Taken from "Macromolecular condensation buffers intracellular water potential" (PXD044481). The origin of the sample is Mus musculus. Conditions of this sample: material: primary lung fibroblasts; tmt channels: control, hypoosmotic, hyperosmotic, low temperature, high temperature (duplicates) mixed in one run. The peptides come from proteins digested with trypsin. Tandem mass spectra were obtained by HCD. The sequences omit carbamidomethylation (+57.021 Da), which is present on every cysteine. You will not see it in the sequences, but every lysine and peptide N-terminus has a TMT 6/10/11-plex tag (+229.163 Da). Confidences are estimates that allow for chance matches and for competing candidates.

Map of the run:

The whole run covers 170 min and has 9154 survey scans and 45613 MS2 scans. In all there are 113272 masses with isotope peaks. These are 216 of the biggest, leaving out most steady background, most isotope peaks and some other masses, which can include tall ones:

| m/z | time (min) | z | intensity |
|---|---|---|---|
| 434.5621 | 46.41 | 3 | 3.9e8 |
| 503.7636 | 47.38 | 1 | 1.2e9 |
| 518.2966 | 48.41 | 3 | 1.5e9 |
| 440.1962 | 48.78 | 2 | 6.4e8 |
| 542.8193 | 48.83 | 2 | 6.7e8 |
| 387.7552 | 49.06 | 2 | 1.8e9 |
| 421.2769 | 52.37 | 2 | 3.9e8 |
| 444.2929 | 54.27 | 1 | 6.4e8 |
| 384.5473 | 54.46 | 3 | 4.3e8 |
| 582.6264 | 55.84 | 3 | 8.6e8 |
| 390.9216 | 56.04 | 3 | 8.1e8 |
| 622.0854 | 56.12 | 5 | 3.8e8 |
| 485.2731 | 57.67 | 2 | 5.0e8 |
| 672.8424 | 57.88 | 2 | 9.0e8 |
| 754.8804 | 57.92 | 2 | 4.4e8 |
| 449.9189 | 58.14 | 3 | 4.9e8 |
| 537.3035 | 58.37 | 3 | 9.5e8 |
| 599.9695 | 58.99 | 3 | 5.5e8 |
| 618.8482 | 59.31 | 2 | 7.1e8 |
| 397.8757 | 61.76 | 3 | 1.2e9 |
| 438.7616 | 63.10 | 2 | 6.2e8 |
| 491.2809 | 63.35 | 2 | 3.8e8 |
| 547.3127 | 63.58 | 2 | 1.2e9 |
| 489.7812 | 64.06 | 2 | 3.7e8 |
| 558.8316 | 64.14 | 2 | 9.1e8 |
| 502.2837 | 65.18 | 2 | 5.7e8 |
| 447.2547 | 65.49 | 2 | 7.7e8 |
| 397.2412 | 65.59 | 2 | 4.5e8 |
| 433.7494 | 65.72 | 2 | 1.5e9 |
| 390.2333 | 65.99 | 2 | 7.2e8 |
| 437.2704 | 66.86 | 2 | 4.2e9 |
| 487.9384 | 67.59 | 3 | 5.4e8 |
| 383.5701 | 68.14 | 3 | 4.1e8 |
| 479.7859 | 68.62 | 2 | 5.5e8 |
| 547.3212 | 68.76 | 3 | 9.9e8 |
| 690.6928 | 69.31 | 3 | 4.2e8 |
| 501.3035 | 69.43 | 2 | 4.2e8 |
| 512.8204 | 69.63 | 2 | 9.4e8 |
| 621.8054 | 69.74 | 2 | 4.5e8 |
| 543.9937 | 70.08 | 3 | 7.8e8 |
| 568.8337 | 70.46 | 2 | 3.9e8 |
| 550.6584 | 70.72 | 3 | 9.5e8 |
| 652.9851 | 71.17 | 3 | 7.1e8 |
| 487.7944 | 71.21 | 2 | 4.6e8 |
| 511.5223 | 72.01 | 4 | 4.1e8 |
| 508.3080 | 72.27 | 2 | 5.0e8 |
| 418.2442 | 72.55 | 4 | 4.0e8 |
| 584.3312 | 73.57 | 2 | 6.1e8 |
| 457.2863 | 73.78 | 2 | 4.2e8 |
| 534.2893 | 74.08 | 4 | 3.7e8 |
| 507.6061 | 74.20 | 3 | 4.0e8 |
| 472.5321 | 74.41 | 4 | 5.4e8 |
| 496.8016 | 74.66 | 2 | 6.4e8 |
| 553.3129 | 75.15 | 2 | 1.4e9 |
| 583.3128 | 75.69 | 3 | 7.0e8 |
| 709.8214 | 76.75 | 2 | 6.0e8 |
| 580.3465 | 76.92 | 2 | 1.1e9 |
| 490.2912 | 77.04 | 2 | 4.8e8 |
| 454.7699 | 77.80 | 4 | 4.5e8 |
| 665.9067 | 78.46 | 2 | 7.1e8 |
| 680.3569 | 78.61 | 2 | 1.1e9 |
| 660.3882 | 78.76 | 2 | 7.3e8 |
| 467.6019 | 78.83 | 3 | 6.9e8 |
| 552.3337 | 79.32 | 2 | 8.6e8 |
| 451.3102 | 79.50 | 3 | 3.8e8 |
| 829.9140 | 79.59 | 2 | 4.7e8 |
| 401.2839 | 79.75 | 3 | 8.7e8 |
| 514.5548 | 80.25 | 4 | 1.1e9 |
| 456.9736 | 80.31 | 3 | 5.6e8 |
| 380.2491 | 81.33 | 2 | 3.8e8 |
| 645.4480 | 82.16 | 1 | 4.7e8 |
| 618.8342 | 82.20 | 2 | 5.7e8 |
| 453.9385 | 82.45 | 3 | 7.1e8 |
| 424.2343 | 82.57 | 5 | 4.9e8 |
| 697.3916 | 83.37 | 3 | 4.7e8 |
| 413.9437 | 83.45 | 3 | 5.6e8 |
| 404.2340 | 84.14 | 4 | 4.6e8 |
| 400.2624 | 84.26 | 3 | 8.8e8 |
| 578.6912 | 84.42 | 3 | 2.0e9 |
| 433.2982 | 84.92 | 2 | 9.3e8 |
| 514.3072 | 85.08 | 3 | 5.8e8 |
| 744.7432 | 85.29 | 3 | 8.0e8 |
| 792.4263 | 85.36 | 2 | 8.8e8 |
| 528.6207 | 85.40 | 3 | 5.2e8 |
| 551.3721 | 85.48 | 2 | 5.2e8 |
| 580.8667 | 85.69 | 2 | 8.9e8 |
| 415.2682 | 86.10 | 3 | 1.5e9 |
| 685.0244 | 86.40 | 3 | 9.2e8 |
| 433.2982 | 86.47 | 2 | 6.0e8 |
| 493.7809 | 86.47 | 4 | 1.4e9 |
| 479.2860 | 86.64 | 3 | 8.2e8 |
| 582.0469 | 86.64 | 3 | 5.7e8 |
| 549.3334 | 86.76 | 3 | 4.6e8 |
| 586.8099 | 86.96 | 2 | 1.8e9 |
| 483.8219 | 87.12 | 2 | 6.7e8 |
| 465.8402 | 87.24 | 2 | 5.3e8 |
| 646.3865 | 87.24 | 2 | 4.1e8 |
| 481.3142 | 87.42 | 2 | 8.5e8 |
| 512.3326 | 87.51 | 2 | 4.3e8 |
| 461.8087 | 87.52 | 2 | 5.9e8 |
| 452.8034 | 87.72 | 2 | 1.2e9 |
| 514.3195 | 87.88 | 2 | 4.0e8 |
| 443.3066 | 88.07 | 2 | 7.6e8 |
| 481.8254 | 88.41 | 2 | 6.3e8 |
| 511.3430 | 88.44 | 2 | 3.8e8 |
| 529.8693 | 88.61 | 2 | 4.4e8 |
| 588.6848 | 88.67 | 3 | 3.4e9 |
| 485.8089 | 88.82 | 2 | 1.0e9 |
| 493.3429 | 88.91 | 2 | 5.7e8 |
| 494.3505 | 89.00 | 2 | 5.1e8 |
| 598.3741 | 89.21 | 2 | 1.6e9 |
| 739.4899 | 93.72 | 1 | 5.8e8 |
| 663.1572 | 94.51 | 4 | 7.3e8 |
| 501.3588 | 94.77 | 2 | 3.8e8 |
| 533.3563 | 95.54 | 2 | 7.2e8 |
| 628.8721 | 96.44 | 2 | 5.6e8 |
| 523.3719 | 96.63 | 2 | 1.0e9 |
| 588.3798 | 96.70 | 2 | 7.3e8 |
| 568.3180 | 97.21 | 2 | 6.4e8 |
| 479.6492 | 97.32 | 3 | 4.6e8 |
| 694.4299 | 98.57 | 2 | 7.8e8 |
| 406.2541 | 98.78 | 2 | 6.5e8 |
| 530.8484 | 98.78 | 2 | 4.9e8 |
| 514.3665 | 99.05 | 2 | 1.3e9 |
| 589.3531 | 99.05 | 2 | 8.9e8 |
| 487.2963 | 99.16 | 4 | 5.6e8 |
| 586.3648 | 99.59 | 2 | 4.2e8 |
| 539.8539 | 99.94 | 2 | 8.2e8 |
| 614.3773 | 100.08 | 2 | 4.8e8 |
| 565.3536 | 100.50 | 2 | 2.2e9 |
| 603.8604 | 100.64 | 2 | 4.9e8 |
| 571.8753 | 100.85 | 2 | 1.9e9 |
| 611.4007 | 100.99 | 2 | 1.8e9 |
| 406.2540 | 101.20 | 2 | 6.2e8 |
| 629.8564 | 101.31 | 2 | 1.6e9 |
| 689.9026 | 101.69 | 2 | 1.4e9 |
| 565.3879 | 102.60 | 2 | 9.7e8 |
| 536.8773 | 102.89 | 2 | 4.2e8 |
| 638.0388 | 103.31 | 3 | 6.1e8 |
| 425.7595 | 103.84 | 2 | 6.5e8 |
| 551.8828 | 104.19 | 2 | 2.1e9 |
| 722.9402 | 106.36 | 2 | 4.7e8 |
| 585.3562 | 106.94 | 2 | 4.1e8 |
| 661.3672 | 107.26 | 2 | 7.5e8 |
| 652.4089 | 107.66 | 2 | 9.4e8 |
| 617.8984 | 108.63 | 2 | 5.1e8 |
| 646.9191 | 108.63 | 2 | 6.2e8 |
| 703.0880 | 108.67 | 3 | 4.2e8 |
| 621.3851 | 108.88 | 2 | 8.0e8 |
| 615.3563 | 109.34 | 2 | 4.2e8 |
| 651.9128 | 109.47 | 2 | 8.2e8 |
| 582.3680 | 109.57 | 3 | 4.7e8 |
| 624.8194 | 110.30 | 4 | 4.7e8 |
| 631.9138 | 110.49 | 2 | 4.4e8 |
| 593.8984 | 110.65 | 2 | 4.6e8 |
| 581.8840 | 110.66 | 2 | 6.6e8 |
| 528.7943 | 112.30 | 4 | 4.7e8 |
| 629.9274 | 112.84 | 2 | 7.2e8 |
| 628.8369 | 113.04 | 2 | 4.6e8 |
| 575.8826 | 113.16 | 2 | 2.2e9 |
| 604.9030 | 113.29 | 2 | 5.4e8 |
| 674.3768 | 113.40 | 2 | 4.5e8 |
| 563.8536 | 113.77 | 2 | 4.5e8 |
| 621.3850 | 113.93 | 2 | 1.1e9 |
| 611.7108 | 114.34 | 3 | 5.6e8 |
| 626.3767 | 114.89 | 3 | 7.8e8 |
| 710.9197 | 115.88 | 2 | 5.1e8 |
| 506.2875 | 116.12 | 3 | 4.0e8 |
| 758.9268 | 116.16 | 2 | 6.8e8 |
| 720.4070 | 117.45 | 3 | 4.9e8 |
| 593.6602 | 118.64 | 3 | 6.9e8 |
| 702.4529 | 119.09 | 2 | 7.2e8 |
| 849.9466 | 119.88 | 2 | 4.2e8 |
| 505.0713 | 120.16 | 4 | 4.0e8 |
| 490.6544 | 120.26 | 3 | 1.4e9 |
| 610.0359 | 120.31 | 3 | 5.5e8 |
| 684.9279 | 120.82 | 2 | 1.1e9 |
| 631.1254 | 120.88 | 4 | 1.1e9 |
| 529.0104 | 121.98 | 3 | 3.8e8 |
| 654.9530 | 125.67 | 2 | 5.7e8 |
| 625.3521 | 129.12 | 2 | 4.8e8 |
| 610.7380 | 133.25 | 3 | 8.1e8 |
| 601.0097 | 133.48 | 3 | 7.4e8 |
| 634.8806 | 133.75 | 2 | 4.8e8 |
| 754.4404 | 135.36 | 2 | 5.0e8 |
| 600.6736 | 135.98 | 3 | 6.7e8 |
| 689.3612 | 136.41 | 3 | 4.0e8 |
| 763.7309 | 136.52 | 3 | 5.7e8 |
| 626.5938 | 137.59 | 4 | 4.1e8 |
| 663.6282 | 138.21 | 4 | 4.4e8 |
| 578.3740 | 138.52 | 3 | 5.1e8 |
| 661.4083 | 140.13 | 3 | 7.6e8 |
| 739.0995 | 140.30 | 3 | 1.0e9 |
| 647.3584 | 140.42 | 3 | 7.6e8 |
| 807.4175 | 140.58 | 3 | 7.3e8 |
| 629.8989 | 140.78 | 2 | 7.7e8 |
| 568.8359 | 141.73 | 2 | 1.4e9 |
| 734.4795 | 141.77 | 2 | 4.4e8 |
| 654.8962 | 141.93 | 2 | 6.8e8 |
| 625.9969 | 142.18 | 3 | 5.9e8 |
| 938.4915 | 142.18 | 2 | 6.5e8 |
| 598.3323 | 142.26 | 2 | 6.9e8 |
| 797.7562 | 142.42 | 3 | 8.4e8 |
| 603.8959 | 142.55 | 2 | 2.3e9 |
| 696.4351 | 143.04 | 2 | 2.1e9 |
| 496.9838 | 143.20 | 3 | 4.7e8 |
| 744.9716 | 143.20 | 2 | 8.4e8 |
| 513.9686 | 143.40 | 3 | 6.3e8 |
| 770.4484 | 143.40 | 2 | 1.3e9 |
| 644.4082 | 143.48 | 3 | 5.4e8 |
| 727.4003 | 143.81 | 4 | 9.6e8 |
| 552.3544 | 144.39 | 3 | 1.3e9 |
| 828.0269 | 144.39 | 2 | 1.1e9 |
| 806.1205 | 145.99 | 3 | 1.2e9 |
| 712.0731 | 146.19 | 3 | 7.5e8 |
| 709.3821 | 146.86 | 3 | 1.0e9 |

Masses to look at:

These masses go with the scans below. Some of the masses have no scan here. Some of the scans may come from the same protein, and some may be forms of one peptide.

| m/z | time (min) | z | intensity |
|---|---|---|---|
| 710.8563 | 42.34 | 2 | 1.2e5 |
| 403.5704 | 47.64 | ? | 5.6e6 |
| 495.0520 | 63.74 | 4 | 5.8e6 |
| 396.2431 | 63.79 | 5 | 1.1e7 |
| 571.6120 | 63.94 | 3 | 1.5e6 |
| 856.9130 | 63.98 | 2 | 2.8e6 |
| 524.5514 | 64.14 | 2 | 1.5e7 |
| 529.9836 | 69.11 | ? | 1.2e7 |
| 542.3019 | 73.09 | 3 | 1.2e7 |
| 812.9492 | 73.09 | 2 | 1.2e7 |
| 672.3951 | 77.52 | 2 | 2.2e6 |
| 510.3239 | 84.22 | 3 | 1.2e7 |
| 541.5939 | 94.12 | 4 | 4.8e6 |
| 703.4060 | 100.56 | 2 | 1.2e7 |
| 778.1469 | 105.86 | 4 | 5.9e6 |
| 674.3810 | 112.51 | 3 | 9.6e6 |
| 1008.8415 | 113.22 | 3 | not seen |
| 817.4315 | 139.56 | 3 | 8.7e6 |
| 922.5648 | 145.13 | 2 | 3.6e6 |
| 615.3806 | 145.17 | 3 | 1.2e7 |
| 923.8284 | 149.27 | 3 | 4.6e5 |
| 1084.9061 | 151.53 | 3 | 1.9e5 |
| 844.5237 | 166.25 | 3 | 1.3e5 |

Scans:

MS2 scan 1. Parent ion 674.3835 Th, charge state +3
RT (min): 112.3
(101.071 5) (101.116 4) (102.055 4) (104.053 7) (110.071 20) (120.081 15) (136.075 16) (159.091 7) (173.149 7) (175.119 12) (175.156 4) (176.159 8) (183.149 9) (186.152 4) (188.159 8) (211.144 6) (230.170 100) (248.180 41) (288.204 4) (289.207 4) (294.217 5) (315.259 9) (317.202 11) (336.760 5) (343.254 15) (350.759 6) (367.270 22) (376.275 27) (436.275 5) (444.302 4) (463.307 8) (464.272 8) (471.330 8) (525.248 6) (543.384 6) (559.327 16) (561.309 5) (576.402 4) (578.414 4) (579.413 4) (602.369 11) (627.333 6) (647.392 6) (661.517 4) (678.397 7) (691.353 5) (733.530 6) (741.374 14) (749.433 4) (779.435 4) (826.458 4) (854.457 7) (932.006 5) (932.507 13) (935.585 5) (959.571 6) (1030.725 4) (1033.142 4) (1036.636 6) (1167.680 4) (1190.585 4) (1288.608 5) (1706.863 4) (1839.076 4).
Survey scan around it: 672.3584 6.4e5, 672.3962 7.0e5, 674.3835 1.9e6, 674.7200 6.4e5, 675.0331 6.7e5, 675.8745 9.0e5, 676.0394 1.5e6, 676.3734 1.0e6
Explained peaks: 104.053 (imm(M)); 120.081 (imm(F)); 136.075 (imm(Y)); 230.170 (tag ion); 289.207 (a(1)); 317.202 (b(1)); 367.270 (y(2)^2); 376.275 (y(1)); 436.275 (a(2)); 464.272 (b(2)); 627.333 (b(3)); 733.530 (y(2)); 741.374 (b(4)); 779.435 (y(9)^2); 826.458 (a(5)); 854.457 (b(5)); 935.585 (y(4)); 1036.636 (y(5)); 1167.680 (y(6)); 1288.608 (b(9))
Call: SFYNLMTSDKK
Posterior probability: 0.99

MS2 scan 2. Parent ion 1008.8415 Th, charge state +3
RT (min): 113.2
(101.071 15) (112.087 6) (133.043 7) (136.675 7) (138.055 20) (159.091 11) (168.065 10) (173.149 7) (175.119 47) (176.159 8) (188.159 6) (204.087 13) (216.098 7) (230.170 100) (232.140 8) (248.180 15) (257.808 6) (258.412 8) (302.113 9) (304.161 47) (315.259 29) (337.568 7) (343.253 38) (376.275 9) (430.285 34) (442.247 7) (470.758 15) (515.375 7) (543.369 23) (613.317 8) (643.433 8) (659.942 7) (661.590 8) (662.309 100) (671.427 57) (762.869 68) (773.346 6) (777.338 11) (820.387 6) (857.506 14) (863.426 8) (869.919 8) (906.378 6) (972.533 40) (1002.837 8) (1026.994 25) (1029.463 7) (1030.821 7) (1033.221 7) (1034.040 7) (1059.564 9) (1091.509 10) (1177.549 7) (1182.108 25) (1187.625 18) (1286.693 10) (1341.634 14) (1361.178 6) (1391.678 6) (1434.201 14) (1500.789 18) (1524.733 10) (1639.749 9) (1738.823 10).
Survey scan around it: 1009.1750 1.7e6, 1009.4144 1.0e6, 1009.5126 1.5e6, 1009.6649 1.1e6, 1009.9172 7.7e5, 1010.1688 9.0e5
Explained peaks: 101.071 (imm(Q)); 112.087 (imm(R-NH3)); 159.091 (imm(W)); 175.119 (y(1)); 216.098 (int. SQ); 230.170 (tag ion); 302.113 (int. WD); 304.161 (y(2)); 315.259 (a(1)); 343.253 (b(1)); 430.285 (b(2)); 515.375 (a(3)); 543.369 (b(3)); 643.433 (a(4)); 662.309 (y(6)); 671.427 (b(4)); 762.869 (y(12)^2); 777.338 (y(7)); 820.387 (y(13)^2); 857.506 (b(5)); 869.919 (y(14)^2); 906.378 (y(8)); 972.533 (b(6)); 1002.837 (precursor-H2O^3); 1026.994 (y(17)^2); 1059.564 (b(7)); 1177.549 (y(19)^2); 1182.108 (b(17)^2); 1187.625 (b(8)); 1286.693 (b(9)); 1341.634 (y(22)^2); 1361.178 (b(21)^2); 1500.789 (b(11)); 1524.733 (y(12)); 1639.749 (y(13)); 1738.823 (y(14))
Call: ISLQWDSQVVDSSSKEDGTAEER
Posterior probability: 0.99

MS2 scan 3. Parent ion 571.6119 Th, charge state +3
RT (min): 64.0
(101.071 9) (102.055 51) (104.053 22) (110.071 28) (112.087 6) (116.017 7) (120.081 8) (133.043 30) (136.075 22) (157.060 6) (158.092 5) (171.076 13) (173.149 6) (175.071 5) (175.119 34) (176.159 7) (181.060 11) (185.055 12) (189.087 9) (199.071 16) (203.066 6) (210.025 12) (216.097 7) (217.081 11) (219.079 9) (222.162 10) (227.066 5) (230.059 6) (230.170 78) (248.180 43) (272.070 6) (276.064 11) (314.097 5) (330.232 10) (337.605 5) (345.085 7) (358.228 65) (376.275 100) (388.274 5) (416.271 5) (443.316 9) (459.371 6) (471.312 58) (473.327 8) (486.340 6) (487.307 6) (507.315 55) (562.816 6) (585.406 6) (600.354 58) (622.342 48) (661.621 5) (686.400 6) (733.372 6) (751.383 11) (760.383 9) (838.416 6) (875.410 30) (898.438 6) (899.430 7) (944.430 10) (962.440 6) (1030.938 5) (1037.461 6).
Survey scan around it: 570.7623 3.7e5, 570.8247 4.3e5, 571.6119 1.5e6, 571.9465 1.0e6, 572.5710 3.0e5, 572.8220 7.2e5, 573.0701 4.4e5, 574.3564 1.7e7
Explained peaks: 101.071 (imm(Q)); 102.055 (imm(E)); 104.053 (imm(M)); 133.043 (imm(C(cam))); 175.071 (int. DS-CO); 185.055 (int. DS-H2O); 189.087 (int. SE-CO); 199.071 (int. SE-H2O); 203.066 (int. DS); 217.081 (int. SE); 230.170 (tag ion); 276.064 (int. CD); 330.232 (a(1)); 358.228 (b(1)); 376.275 (y(1)); 443.316 (a(2)); 471.312 (b(2)); 507.315 (y(2)); 600.354 (b(3)); 622.342 (y(3)); 733.372 (y(4)-H2O); 751.383 (y(4)); 760.383 (b(4)); 838.416 (y(5)); 875.410 (b(5)); 944.430 (b(6)-H2O); 962.440 (b(6))
Call: QIECDSEDMK
Posterior probability: 0.99

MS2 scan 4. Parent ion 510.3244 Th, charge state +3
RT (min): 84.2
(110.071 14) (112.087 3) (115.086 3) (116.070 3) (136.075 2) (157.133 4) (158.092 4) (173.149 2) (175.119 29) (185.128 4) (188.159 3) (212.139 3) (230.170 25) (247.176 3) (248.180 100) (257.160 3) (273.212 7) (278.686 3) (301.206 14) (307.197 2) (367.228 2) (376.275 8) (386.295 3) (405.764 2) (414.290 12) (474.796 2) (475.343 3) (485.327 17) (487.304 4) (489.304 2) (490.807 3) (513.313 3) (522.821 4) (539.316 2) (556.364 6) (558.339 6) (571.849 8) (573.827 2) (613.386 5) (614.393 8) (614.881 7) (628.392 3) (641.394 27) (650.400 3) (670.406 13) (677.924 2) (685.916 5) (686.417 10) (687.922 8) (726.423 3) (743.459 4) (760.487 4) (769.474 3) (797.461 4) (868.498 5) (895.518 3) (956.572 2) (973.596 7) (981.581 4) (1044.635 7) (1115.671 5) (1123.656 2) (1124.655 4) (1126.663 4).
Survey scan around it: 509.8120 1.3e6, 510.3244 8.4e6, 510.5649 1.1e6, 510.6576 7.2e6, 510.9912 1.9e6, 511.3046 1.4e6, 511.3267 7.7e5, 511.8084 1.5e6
Explained peaks: 112.087 (imm(R-NH3)); 230.170 (tag ion); 273.212 (a(1)); 301.206 (b(1)); 376.275 (y(1)); 386.295 (a(2)); 414.290 (b(2)); 485.327 (b(3)); 487.304 (y(6)^2); 513.313 (b(8)^2); 522.821 (y(7)^2); 556.364 (b(4)); 558.339 (y(8)^2); 614.881 (y(9)^2); 895.518 (b(7)-NH3); 956.572 (y(6)-NH3); 973.596 (y(6)); 1044.635 (y(7)); 1115.671 (y(8))
Call: ALAAAERLQK
Posterior probability: 0.99

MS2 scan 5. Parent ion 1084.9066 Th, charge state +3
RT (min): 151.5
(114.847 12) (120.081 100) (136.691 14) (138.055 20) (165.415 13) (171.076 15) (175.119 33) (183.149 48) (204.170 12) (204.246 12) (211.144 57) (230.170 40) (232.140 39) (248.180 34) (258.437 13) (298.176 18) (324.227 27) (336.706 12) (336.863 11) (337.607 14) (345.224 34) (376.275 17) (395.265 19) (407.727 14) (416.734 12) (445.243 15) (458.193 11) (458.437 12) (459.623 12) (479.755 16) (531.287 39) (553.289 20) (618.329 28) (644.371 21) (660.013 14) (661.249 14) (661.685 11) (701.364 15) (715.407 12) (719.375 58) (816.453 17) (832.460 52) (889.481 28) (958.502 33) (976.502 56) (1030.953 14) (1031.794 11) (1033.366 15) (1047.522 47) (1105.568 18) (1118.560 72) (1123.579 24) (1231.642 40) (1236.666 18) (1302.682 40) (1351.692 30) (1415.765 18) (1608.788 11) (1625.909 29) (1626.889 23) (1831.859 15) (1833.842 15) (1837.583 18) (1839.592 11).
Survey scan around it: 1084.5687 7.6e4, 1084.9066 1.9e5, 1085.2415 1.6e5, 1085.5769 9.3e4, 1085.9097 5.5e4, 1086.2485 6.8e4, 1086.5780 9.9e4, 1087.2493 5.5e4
Explained peaks: 120.081 (imm(F)); 175.119 (y(1)); 183.149 (int. PL-CO); 211.144 (int. PL); 230.170 (tag ion); 232.140 (y(2)); 298.176 (int. SPL); 324.227 (int. PLL); 345.224 (y(3)); 395.265 (int. PLLA); 531.287 (y(5)); 618.329 (b(4)); 644.371 (y(6)); 701.364 (b(5)-H2O); 715.407 (y(7)); 719.375 (b(5)); 816.453 (y(8)); 832.460 (b(6)); 889.481 (b(7)); 958.502 (b(8)-H2O); 1047.522 (y(10)); 1105.568 (b(9)-H2O); 1118.560 (y(11)); 1123.579 (b(9)); 1231.642 (y(12)); 1236.666 (b(10)); 1302.682 (y(13)); 1351.692 (b(11)); 1415.765 (y(14)); 1608.788 (b(14)-H2O); 1625.909 (y(16))
Call: SATETIGSFLDSTSPLLAIAACTALGEIGR selected as M+1
Posterior probability: 0.99

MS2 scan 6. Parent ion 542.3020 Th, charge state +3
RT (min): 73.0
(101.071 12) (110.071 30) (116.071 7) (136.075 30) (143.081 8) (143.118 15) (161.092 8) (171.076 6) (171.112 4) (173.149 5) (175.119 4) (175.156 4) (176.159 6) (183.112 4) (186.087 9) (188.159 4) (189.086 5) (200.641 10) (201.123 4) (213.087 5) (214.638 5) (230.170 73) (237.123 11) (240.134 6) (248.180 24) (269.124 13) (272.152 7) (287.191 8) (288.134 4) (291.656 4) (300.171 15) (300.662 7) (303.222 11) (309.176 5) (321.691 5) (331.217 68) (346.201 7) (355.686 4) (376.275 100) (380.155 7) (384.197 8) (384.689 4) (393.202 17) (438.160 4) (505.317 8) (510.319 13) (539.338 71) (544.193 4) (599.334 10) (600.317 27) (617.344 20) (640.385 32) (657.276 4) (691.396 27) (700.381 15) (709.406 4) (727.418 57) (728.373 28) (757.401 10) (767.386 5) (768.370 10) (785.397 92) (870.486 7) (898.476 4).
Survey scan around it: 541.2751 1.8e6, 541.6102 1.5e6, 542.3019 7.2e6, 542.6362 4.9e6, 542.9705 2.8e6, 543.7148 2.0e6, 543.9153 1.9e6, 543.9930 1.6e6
Explained peaks: 101.071 (imm(Q)); 136.075 (imm(Y)); 143.118 (int. GL-CO); 161.092 (int. ST-CO); 171.076 (int. ST-H2O); 171.112 (int. GL); 183.112 (int. LS-H2O); 186.087 (int. GQ); 189.086 (int. ST); 201.123 (int. LS); 213.087 (int. PD); 230.170 (tag ion); 303.222 (a(1)); 331.217 (b(1)); 376.275 (y(1)); 539.338 (y(2)); 600.317 (b(4)); 640.385 (y(3)); 700.381 (a(5)); 709.406 (y(4)-H2O); 727.418 (y(4)); 728.373 (b(5)); 757.401 (a(6)); 767.386 (b(6)-H2O); 768.370 (b(6)-NH3); 785.397 (b(6)); 870.486 (a(7)); 898.476 (b(7))
Call: TPDGQGLSTYK
Posterior probability: 0.99

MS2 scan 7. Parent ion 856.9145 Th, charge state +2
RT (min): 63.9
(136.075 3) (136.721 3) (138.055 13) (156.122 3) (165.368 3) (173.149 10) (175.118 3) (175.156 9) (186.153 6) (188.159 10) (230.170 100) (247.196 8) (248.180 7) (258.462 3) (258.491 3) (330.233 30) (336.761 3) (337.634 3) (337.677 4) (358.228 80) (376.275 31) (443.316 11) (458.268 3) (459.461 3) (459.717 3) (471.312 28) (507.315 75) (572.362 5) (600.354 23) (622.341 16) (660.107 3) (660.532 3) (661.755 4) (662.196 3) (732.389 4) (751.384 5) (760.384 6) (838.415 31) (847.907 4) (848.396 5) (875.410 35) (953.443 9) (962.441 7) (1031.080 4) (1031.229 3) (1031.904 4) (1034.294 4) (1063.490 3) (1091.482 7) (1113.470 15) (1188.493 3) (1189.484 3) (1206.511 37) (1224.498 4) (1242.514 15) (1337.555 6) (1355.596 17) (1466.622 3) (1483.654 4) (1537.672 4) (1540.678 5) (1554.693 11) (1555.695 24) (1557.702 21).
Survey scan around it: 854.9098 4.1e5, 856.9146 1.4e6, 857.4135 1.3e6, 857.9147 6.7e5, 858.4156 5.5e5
Same neutral mass as scan 3, in a different charge state and at about the same time. The peaks in common include scan 3's b(4), b(5), b(6), y(1), y(2), y(3), y(4) and y(5).
Explained peaks: 230.170 (tag ion); 330.233 (a(1)); 358.228 (b(1)); 376.275 (y(1)); 443.316 (a(2)); 471.312 (b(2)); 507.315 (y(2)); 572.362 (a(3)); 600.354 (b(3)); 622.341 (y(3)); 732.389 (a(4)); 751.384 (y(4)); 760.384 (b(4)); 838.415 (y(5)); 847.907 (precursor-H2O^2); 848.396 (precursor-NH3^2); 875.410 (b(5)); 953.443 (y(6)); 962.441 (b(6)); 1063.490 (a(7)); 1091.482 (b(7)); 1113.470 (y(7)); 1188.493 (b(8)-H2O); 1189.484 (b(8)-NH3); 1206.511 (b(8)); 1224.498 (y(8)-H2O); 1242.514 (y(8)); 1337.555 (b(9)); 1355.596 (y(9))
Call: QIECDSEDMK
Posterior probability: 0.99

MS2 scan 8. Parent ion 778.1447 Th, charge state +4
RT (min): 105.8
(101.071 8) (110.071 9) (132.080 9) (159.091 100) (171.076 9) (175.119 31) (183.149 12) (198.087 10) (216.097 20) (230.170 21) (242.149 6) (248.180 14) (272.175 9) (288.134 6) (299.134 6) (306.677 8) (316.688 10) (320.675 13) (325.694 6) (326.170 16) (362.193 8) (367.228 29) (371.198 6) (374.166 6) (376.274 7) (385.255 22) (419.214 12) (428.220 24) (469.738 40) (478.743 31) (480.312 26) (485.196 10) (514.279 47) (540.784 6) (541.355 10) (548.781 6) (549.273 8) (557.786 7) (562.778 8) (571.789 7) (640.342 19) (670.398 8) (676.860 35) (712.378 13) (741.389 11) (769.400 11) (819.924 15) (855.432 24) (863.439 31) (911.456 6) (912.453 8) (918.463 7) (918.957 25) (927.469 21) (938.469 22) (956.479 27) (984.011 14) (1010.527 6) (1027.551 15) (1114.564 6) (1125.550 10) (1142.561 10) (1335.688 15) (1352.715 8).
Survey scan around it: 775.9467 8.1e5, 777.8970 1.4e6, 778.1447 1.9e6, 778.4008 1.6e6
Explained peaks: 101.071 (imm(Q)); 110.071 (imm(H)); 159.091 (imm(W)); 175.119 (y(1)); 198.087 (int. TN-H2O); 216.097 (int. TN); 230.170 (tag ion); 242.149 (int. IQ); 288.134 (int. TW); 320.675 (b(3)^2); 326.170 (int. PID); 362.193 (b(4)-H2O^2); 367.228 (b(1)); 371.198 (b(4)^2); 374.166 (int. STNA); 385.255 (y(3)); 419.214 (b(5)-H2O^2); 428.220 (b(5)^2); 469.738 (b(6)-H2O^2); 478.743 (b(6)^2); 480.312 (b(2)); 514.279 (y(8)^2); 541.355 (y(4)); 562.778 (b(7)-H2O^2); 640.342 (b(3)); 670.398 (y(5)); 676.860 (y(11)^2); 712.378 (y(12)^2); 741.389 (b(4)); 769.400 (y(13)^2); 819.924 (y(14)^2); 855.432 (b(5)); 863.439 (y(15)^2); 911.456 (y(7)-NH3); 912.453 (y(7)-NH3 M+1); 938.469 (b(6)-H2O); 956.479 (b(6)); 984.011 (b(15)^2); 1010.527 (y(8)-NH3); 1027.551 (y(8)); 1114.564 (a(7)); 1142.561 (b(7)); 1335.688 (y(11)-NH3); 1352.715 (y(11))
Call: HLCTNTWIQSTNAPIDVEEERPIR selected as M+1
Posterior probability: 0.98

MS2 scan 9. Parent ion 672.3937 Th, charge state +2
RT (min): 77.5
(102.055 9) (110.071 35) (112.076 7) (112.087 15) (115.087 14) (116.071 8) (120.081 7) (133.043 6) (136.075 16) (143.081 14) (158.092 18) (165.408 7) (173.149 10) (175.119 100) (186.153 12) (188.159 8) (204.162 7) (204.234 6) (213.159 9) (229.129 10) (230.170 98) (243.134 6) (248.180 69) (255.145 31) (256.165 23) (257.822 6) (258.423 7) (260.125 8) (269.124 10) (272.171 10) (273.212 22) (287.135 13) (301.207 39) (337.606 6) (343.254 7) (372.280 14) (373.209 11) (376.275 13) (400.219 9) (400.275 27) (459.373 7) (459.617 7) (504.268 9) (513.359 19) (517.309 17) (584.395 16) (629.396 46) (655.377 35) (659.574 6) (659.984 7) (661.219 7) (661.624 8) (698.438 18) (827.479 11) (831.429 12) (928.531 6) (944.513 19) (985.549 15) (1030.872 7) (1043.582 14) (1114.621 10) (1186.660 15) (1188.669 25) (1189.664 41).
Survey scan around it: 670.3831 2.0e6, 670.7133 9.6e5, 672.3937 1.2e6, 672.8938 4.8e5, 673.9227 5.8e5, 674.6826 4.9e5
Explained peaks: 102.055 (imm(E)); 112.087 (imm(R-NH3)); 158.092 (y(1)-NH3); 175.119 (y(1)); 229.129 (y(2)-NH3); 230.170 (tag ion); 273.212 (a(1)); 301.207 (b(1)); 372.280 (a(2)); 400.275 (b(2)); 513.359 (b(3)); 517.309 (y(5)); 584.395 (b(4)); 698.438 (b(5)); 827.479 (b(6)); 831.429 (y(8)); 928.531 (b(7)); 944.513 (y(9)); 985.549 (b(8)); 1043.582 (y(10))
Call: AVLANETGLAR
Posterior probability: 0.99

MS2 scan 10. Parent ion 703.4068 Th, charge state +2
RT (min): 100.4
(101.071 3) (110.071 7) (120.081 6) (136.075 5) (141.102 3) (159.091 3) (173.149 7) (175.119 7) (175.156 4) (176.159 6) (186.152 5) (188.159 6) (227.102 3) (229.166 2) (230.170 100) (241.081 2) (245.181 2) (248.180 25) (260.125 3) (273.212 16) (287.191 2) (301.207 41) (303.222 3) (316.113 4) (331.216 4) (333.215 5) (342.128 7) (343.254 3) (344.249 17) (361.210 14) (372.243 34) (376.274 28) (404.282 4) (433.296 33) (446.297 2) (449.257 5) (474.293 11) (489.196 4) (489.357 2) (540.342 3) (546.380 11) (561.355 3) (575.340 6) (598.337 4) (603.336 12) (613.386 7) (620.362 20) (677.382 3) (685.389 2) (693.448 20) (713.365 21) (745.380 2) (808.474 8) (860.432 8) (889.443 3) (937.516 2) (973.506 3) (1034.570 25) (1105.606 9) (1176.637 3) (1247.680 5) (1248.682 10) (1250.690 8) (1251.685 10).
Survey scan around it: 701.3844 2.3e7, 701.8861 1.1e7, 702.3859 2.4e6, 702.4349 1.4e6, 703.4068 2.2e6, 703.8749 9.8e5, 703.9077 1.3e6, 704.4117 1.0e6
Explained peaks: 120.081 (imm(F)); 227.102 (int. PE); 230.170 (tag ion); 273.212 (a(1)); 301.207 (b(1)); 342.128 (int. PED); 344.249 (a(2)); 372.243 (b(2)); 376.274 (y(1)); 433.296 (y(2)); 489.196 (int. PEDF); 546.380 (y(3)); 598.337 (b(4)); 693.448 (y(4)); 713.365 (b(5)); 808.474 (y(5)); 860.432 (b(6)); 937.516 (y(6)); 1034.570 (y(7)); 1105.606 (y(8))
Call: AAPEDFLGK
Posterior probability: 0.99

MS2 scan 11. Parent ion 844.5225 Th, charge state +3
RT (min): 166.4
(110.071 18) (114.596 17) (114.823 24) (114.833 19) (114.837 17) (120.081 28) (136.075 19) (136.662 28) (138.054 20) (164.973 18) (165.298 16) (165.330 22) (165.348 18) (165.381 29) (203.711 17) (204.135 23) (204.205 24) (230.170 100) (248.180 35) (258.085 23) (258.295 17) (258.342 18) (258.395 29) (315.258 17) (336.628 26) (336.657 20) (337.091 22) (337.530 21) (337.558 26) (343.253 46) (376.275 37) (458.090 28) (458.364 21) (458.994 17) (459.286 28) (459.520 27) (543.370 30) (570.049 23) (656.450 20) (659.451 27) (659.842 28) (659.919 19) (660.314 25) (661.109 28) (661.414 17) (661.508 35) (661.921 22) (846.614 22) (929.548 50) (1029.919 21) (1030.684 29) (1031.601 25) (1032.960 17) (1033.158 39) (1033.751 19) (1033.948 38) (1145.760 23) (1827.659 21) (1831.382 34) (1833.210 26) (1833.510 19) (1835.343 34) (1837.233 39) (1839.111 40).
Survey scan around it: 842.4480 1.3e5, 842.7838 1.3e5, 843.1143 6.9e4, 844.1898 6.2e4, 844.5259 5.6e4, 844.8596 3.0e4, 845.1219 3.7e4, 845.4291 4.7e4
Explained peaks: -
Call: none found

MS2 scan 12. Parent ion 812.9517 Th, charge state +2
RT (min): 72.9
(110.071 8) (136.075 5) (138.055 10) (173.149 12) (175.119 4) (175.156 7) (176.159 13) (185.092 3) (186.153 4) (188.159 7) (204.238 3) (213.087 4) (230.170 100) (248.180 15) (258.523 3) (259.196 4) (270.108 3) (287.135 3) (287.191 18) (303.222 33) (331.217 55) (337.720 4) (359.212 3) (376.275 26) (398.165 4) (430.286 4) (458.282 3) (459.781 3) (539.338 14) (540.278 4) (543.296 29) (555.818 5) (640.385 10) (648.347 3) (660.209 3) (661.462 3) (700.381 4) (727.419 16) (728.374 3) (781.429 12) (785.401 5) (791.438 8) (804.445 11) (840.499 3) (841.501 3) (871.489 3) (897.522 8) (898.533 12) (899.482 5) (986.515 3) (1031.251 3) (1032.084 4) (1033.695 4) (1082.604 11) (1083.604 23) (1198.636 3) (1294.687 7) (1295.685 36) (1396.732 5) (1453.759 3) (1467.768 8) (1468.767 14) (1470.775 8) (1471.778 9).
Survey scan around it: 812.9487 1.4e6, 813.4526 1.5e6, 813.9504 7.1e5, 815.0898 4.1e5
The same neutral mass as scan 6, in a different charge state and at about the same time. Shared peaks include that scan's b(1), b(5), b(6), y(1), y(2), y(3) and y(4).
Explained peaks: 136.075 (imm(Y)); 230.170 (tag ion); 270.108 (int. PDG); 303.222 (a(1)); 331.217 (b(1)); 376.275 (y(1)); 398.165 (int. PDGQ); 539.338 (y(2)); 543.296 (b(3)); 640.385 (y(3)); 700.381 (a(5)); 727.419 (y(4)); 728.374 (b(5)); 785.401 (b(6)); 840.499 (y(5)); 841.501 (y(5) M+1); 897.522 (y(6)); 1082.604 (y(8)); 1294.687 (y(10))
Call: TPDGQGLSTYK
Posterior probability: 0.99

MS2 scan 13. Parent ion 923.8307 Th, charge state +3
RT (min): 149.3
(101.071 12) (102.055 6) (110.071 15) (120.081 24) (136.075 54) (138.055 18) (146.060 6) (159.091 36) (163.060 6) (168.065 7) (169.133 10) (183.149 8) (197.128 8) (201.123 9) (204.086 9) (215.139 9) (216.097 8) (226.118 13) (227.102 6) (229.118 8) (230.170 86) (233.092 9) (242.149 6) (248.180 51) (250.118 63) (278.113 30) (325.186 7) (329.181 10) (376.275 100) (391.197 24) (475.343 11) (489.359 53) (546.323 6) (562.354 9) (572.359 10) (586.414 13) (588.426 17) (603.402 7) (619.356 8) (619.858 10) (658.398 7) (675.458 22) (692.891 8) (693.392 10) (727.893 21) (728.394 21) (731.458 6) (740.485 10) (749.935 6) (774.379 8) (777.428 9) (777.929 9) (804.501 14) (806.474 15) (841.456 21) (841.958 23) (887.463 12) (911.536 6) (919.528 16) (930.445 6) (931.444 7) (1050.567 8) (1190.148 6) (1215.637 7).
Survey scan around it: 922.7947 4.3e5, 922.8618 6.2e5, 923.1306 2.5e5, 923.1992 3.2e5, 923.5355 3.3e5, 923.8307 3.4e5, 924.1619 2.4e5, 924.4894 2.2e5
Explained peaks: 101.071 (imm(Q)); 102.055 (imm(E)); 120.081 (imm(F)); 159.091 (imm(W)); 230.170 (tag ion); 376.275 (y(1)); 562.354 (y(2)); 658.398 (b(4)); 806.474 (y(4))
Call: VTLDATGNEGSWLFIQPFWK selected as M+2
Posterior probability: 0.30
Other candidates: VTLDATGN(deam)EGSWLFIQPFWK selected as M+1 - 0.10
A deamidated peptide is hard to tell from a heavier isotope of the unmodified one.

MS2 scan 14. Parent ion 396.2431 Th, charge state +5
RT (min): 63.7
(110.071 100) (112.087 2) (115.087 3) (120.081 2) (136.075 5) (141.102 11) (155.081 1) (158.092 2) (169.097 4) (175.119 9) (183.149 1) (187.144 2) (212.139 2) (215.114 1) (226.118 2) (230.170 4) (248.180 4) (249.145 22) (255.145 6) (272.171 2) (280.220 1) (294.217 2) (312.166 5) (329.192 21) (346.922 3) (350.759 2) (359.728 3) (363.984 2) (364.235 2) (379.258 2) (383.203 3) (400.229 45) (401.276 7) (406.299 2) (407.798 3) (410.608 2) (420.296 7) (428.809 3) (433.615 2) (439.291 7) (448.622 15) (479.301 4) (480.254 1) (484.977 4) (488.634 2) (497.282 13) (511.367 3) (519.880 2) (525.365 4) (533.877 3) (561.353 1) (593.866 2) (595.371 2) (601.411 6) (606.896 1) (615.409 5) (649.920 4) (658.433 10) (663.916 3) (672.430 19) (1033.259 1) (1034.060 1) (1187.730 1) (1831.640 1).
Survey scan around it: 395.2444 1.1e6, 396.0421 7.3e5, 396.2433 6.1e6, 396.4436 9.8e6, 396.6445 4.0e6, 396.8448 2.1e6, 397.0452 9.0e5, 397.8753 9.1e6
Explained peaks: 110.071 (imm(H)); 112.087 (imm(R-NH3)); 136.075 (imm(Y)); 141.102 (int. PA-CO); 155.081 (int. GP); 158.092 (y(1)-NH3); 169.097 (int. PA); 175.119 (y(1)); 226.118 (int. PAG); 230.170 (tag ion); 249.145 (y(5)^2); 255.145 (y(2)-NH3); 272.171 (y(2)); 294.217 (b(1)^2); 312.166 (y(3)-NH3); 329.192 (y(3)); 350.759 (b(2)^2); 383.203 (y(4)-NH3); 400.229 (y(4)); 410.608 (b(6)^3); 420.296 (b(3)-NH3^2); 428.809 (b(3)^2); 448.622 (b(7)^3); 480.254 (y(5)-NH3); 497.282 (y(5)); 525.365 (b(5)-NH3^2); 533.877 (b(5)^2); 606.896 (b(6)-NH3^2); 615.409 (b(6)^2); 663.916 (b(7)-NH3^2); 672.430 (b(7)^2)
Call: KLRPLYNHPAGPR
Posterior probability: 0.99

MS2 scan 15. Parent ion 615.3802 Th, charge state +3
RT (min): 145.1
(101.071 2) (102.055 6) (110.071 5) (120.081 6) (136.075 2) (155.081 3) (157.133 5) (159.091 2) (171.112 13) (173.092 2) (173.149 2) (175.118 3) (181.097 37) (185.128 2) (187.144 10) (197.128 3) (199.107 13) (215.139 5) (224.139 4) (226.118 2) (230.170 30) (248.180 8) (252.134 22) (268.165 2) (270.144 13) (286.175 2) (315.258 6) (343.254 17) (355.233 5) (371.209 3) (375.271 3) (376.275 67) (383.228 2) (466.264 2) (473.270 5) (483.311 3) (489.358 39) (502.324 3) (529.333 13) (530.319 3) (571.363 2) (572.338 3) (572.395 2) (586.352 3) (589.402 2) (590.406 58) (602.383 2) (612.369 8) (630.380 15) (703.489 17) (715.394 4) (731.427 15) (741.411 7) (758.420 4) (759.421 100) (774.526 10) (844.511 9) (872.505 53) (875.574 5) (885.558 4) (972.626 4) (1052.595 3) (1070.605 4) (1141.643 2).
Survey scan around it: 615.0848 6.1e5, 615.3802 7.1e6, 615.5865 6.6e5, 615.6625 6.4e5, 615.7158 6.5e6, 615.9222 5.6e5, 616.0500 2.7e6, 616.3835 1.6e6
Explained peaks: 102.055 (imm(E)); 155.081 (int. TA-H2O); 157.133 (int. AI-CO); 159.091 (imm(W)); 171.112 (int. PT-CO); 173.092 (int. TA); 181.097 (int. PT-H2O); 185.128 (int. AI); 187.144 (int. IT-CO); 197.128 (int. IT-H2O); 199.107 (int. PT); 215.139 (int. IT); 230.170 (tag ion); 252.134 (int. PTA-H2O); 268.165 (int. TAI-H2O); 270.144 (int. PTA); 286.175 (int. TAI); 315.258 (a(1)); 343.254 (b(1)); 376.275 (y(1)); 383.228 (int. IPTA); 489.358 (y(2)); 529.333 (b(2)); 572.395 (y(3)-H2O); 590.406 (y(3)); 602.383 (a(3)); 612.369 (b(3)-H2O); 630.380 (b(3)); 703.489 (y(4)); 731.427 (a(4)); 741.411 (b(4)-H2O); 759.421 (b(4)); 774.526 (y(5)); 844.511 (a(5)); 872.505 (b(5)); 875.574 (y(6)); 972.626 (y(7)); 1052.595 (b(7)-H2O); 1070.605 (b(7)); 1141.643 (b(8))
Call: LWTEIPTAITIK
Posterior probability: 0.99

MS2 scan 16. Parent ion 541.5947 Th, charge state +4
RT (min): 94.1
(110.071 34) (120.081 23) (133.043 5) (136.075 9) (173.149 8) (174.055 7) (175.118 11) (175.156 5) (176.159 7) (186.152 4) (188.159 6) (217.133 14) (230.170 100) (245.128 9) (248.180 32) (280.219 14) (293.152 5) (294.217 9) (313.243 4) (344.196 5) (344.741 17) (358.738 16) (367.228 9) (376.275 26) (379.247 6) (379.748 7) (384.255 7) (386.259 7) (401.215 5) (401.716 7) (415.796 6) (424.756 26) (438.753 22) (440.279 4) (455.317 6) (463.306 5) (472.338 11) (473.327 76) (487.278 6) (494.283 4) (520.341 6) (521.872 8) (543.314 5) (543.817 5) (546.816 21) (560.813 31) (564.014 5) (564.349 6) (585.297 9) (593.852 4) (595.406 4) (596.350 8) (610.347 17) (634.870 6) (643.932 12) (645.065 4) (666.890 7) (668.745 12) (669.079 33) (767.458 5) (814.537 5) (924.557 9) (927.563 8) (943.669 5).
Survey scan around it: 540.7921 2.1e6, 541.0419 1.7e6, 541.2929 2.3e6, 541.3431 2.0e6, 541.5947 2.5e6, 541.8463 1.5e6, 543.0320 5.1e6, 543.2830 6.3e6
Explained peaks: 120.081 (imm(F)); 133.043 (imm(C(cam))); 230.170 (tag ion); 294.217 (b(1)^2); 344.196 (int. PFV); 358.738 (b(2)^2); 376.275 (y(1)); 415.796 (y(3)^2); 438.753 (b(3)^2); 455.317 (y(2)-H2O); 472.338 (y(4)^2); 473.327 (y(2)); 487.278 (b(4)^2); 521.872 (y(5)^2); 560.813 (b(5)^2); 564.014 (b(8)^3); 564.349 (b(8)^3 M+1); 595.406 (y(6)^2); 610.347 (b(6)^2); 643.932 (y(7)^2); 666.890 (b(7)^2); 814.537 (int. PFVIK); 943.669 (y(4))
Call: KECPFVIKPK selected as M+1
Posterior probability: 0.99

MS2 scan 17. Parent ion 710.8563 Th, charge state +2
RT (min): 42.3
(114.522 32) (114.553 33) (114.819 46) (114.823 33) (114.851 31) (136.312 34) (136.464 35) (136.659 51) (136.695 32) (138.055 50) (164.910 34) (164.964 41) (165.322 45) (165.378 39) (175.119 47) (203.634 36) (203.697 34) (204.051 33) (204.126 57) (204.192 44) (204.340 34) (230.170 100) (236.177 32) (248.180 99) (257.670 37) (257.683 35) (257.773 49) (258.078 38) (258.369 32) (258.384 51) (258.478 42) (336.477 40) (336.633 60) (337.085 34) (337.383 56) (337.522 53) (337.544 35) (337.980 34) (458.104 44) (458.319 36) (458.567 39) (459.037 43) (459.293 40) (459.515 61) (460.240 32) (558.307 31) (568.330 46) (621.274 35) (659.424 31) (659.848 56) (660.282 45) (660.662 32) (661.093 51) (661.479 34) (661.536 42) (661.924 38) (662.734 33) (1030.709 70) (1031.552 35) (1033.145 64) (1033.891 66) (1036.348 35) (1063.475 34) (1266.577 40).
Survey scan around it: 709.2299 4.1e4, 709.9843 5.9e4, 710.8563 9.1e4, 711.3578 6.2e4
Explained peaks: 175.119 (y(1)); 230.170 (tag ion); 558.307 (b(3)); 621.274 (y(5)); 1063.475 (y(9))
Call: QAELESAQCR
Posterior probability: 0.90

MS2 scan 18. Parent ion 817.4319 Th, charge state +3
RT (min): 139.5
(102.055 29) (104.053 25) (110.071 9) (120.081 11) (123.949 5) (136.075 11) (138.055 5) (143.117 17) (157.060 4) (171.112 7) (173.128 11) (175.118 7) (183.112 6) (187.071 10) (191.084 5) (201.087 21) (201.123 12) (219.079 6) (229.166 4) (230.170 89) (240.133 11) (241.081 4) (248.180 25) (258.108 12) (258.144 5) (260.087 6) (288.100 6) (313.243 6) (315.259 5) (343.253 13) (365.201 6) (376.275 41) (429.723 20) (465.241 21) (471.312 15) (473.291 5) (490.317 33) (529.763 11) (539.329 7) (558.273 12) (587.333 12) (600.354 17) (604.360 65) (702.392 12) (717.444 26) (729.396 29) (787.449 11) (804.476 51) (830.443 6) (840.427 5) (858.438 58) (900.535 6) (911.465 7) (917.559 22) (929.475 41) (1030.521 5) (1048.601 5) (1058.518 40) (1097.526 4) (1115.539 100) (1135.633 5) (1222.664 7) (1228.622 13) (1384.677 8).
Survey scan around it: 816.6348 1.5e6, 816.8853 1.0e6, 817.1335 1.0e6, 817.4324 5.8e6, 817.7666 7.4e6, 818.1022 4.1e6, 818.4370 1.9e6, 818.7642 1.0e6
Explained peaks: 102.055 (imm(E)); 104.053 (imm(M)); 143.117 (int. GI-CO); 171.112 (int. GI); 173.128 (int. IS-CO); 183.112 (int. IS-H2O); 187.071 (int. EG); 191.084 (int. SM-CO); 201.087 (int. EA); 201.123 (int. IS); 219.079 (int. SM); 230.170 (tag ion); 240.133 (int. GIS-H2O); 258.108 (int. QE); 258.144 (int. GIS); 315.259 (a(1)); 343.253 (b(1)); 376.275 (y(1)); 471.312 (b(2)); 473.291 (y(2)-NH3); 490.317 (y(2)); 587.333 (y(3)-NH3); 600.354 (b(3)); 604.360 (y(3)); 717.444 (y(4)); 729.396 (b(4)); 787.449 (y(5)-NH3); 804.476 (y(5)); 830.443 (a(5)); 840.427 (b(5)-H2O); 858.438 (b(5)); 900.535 (y(6)-NH3); 911.465 (b(6)-H2O); 917.559 (y(6)); 929.475 (b(6)); 1030.521 (a(7)); 1048.601 (y(7)); 1058.518 (b(7)); 1097.526 (b(8)-H2O); 1115.539 (b(8)); 1135.633 (y(8)); 1222.664 (y(9)); 1228.622 (b(9)); 1384.677 (b(11)-H2O)
Call: IQEEEAEGISSMLSLNNK
Posterior probability: 0.99

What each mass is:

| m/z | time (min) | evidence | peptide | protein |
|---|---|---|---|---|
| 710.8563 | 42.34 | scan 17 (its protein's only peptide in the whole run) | QAELESAQCR | Rfwd3 (rests on one peptide) |
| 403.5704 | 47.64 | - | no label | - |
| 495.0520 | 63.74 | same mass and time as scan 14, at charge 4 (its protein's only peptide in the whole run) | KLRPLYNHPAGPR | Mpc2 (rests on one peptide) |
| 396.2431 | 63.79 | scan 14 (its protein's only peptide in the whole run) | KLRPLYNHPAGPR | Mpc2 (rests on one peptide) |
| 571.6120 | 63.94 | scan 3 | QIECDSEDMK | Thoc1 |
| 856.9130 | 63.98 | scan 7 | QIECDSEDMK | Thoc1 |
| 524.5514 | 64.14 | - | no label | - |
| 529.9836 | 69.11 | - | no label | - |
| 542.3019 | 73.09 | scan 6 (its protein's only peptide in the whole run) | TPDGQGLSTYK | Ecpas (rests on one peptide) |
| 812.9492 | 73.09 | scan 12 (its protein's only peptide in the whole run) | TPDGQGLSTYK | Ecpas (rests on one peptide) |
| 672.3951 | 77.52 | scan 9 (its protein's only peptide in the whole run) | AVLANETGLAR | Crebzf (rests on one peptide) |
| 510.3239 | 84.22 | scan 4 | ALAAAERLQK | Atg7 |
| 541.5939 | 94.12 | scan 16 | KECPFVIKPK selected as M+1 | Huwe1 |
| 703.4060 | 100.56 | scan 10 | AAPEDFLGK | Thoc1 |
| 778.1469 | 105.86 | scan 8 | HLCTNTWIQSTNAPIDVEEERPIR selected as M+1 | Itpr3 |
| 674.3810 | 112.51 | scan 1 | SFYNLMTSDKK | Itpr3 |
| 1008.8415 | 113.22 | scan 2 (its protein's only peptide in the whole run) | ISLQWDSQVVDSSSKEDGTAEER | Pigk (rests on one peptide) |
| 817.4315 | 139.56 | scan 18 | IQEEEAEGISSMLSLNNK | Itpr3 |
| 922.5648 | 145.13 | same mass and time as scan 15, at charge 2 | LWTEIPTAITIK | Itpr3 |
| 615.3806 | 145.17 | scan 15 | LWTEIPTAITIK | Itpr3 |
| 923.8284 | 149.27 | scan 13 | VTLDATGNEGSWLFIQPFWK selected as M+2 (only a guess) | Itpr3, if the peptide is right |
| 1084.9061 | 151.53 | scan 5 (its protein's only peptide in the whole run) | SATETIGSFLDSTSPLLAIAACTALGEIGR selected as M+1 | Ecpas (rests on one peptide) |
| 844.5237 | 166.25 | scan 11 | no label | - |

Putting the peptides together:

- Scans 1, 8, 15 and 18: 4 peptides of Inositol 1,4,5-trisphosphate-gated calcium channel ITPR3 (Itpr3, P70227). These scans cover residues 391-414, 802-813, 1771-1781 and 2076-2093 of its 2670 residues. Scan 13 may belong here too.
- Scans 3, 7 and 10: 2 peptides of THO complex subunit 1 (Thoc1, Q8R3N6). These scans cover residues 417-425 and 601-610 of its 657 residues.
- Scans 5, 6 and 12: 2 peptides of Proteasome adapter and scaffold protein ECM29 (Ecpas, Q6PDI5). These scans cover residues 788-817 and 1052-1062 of its 1840 residues.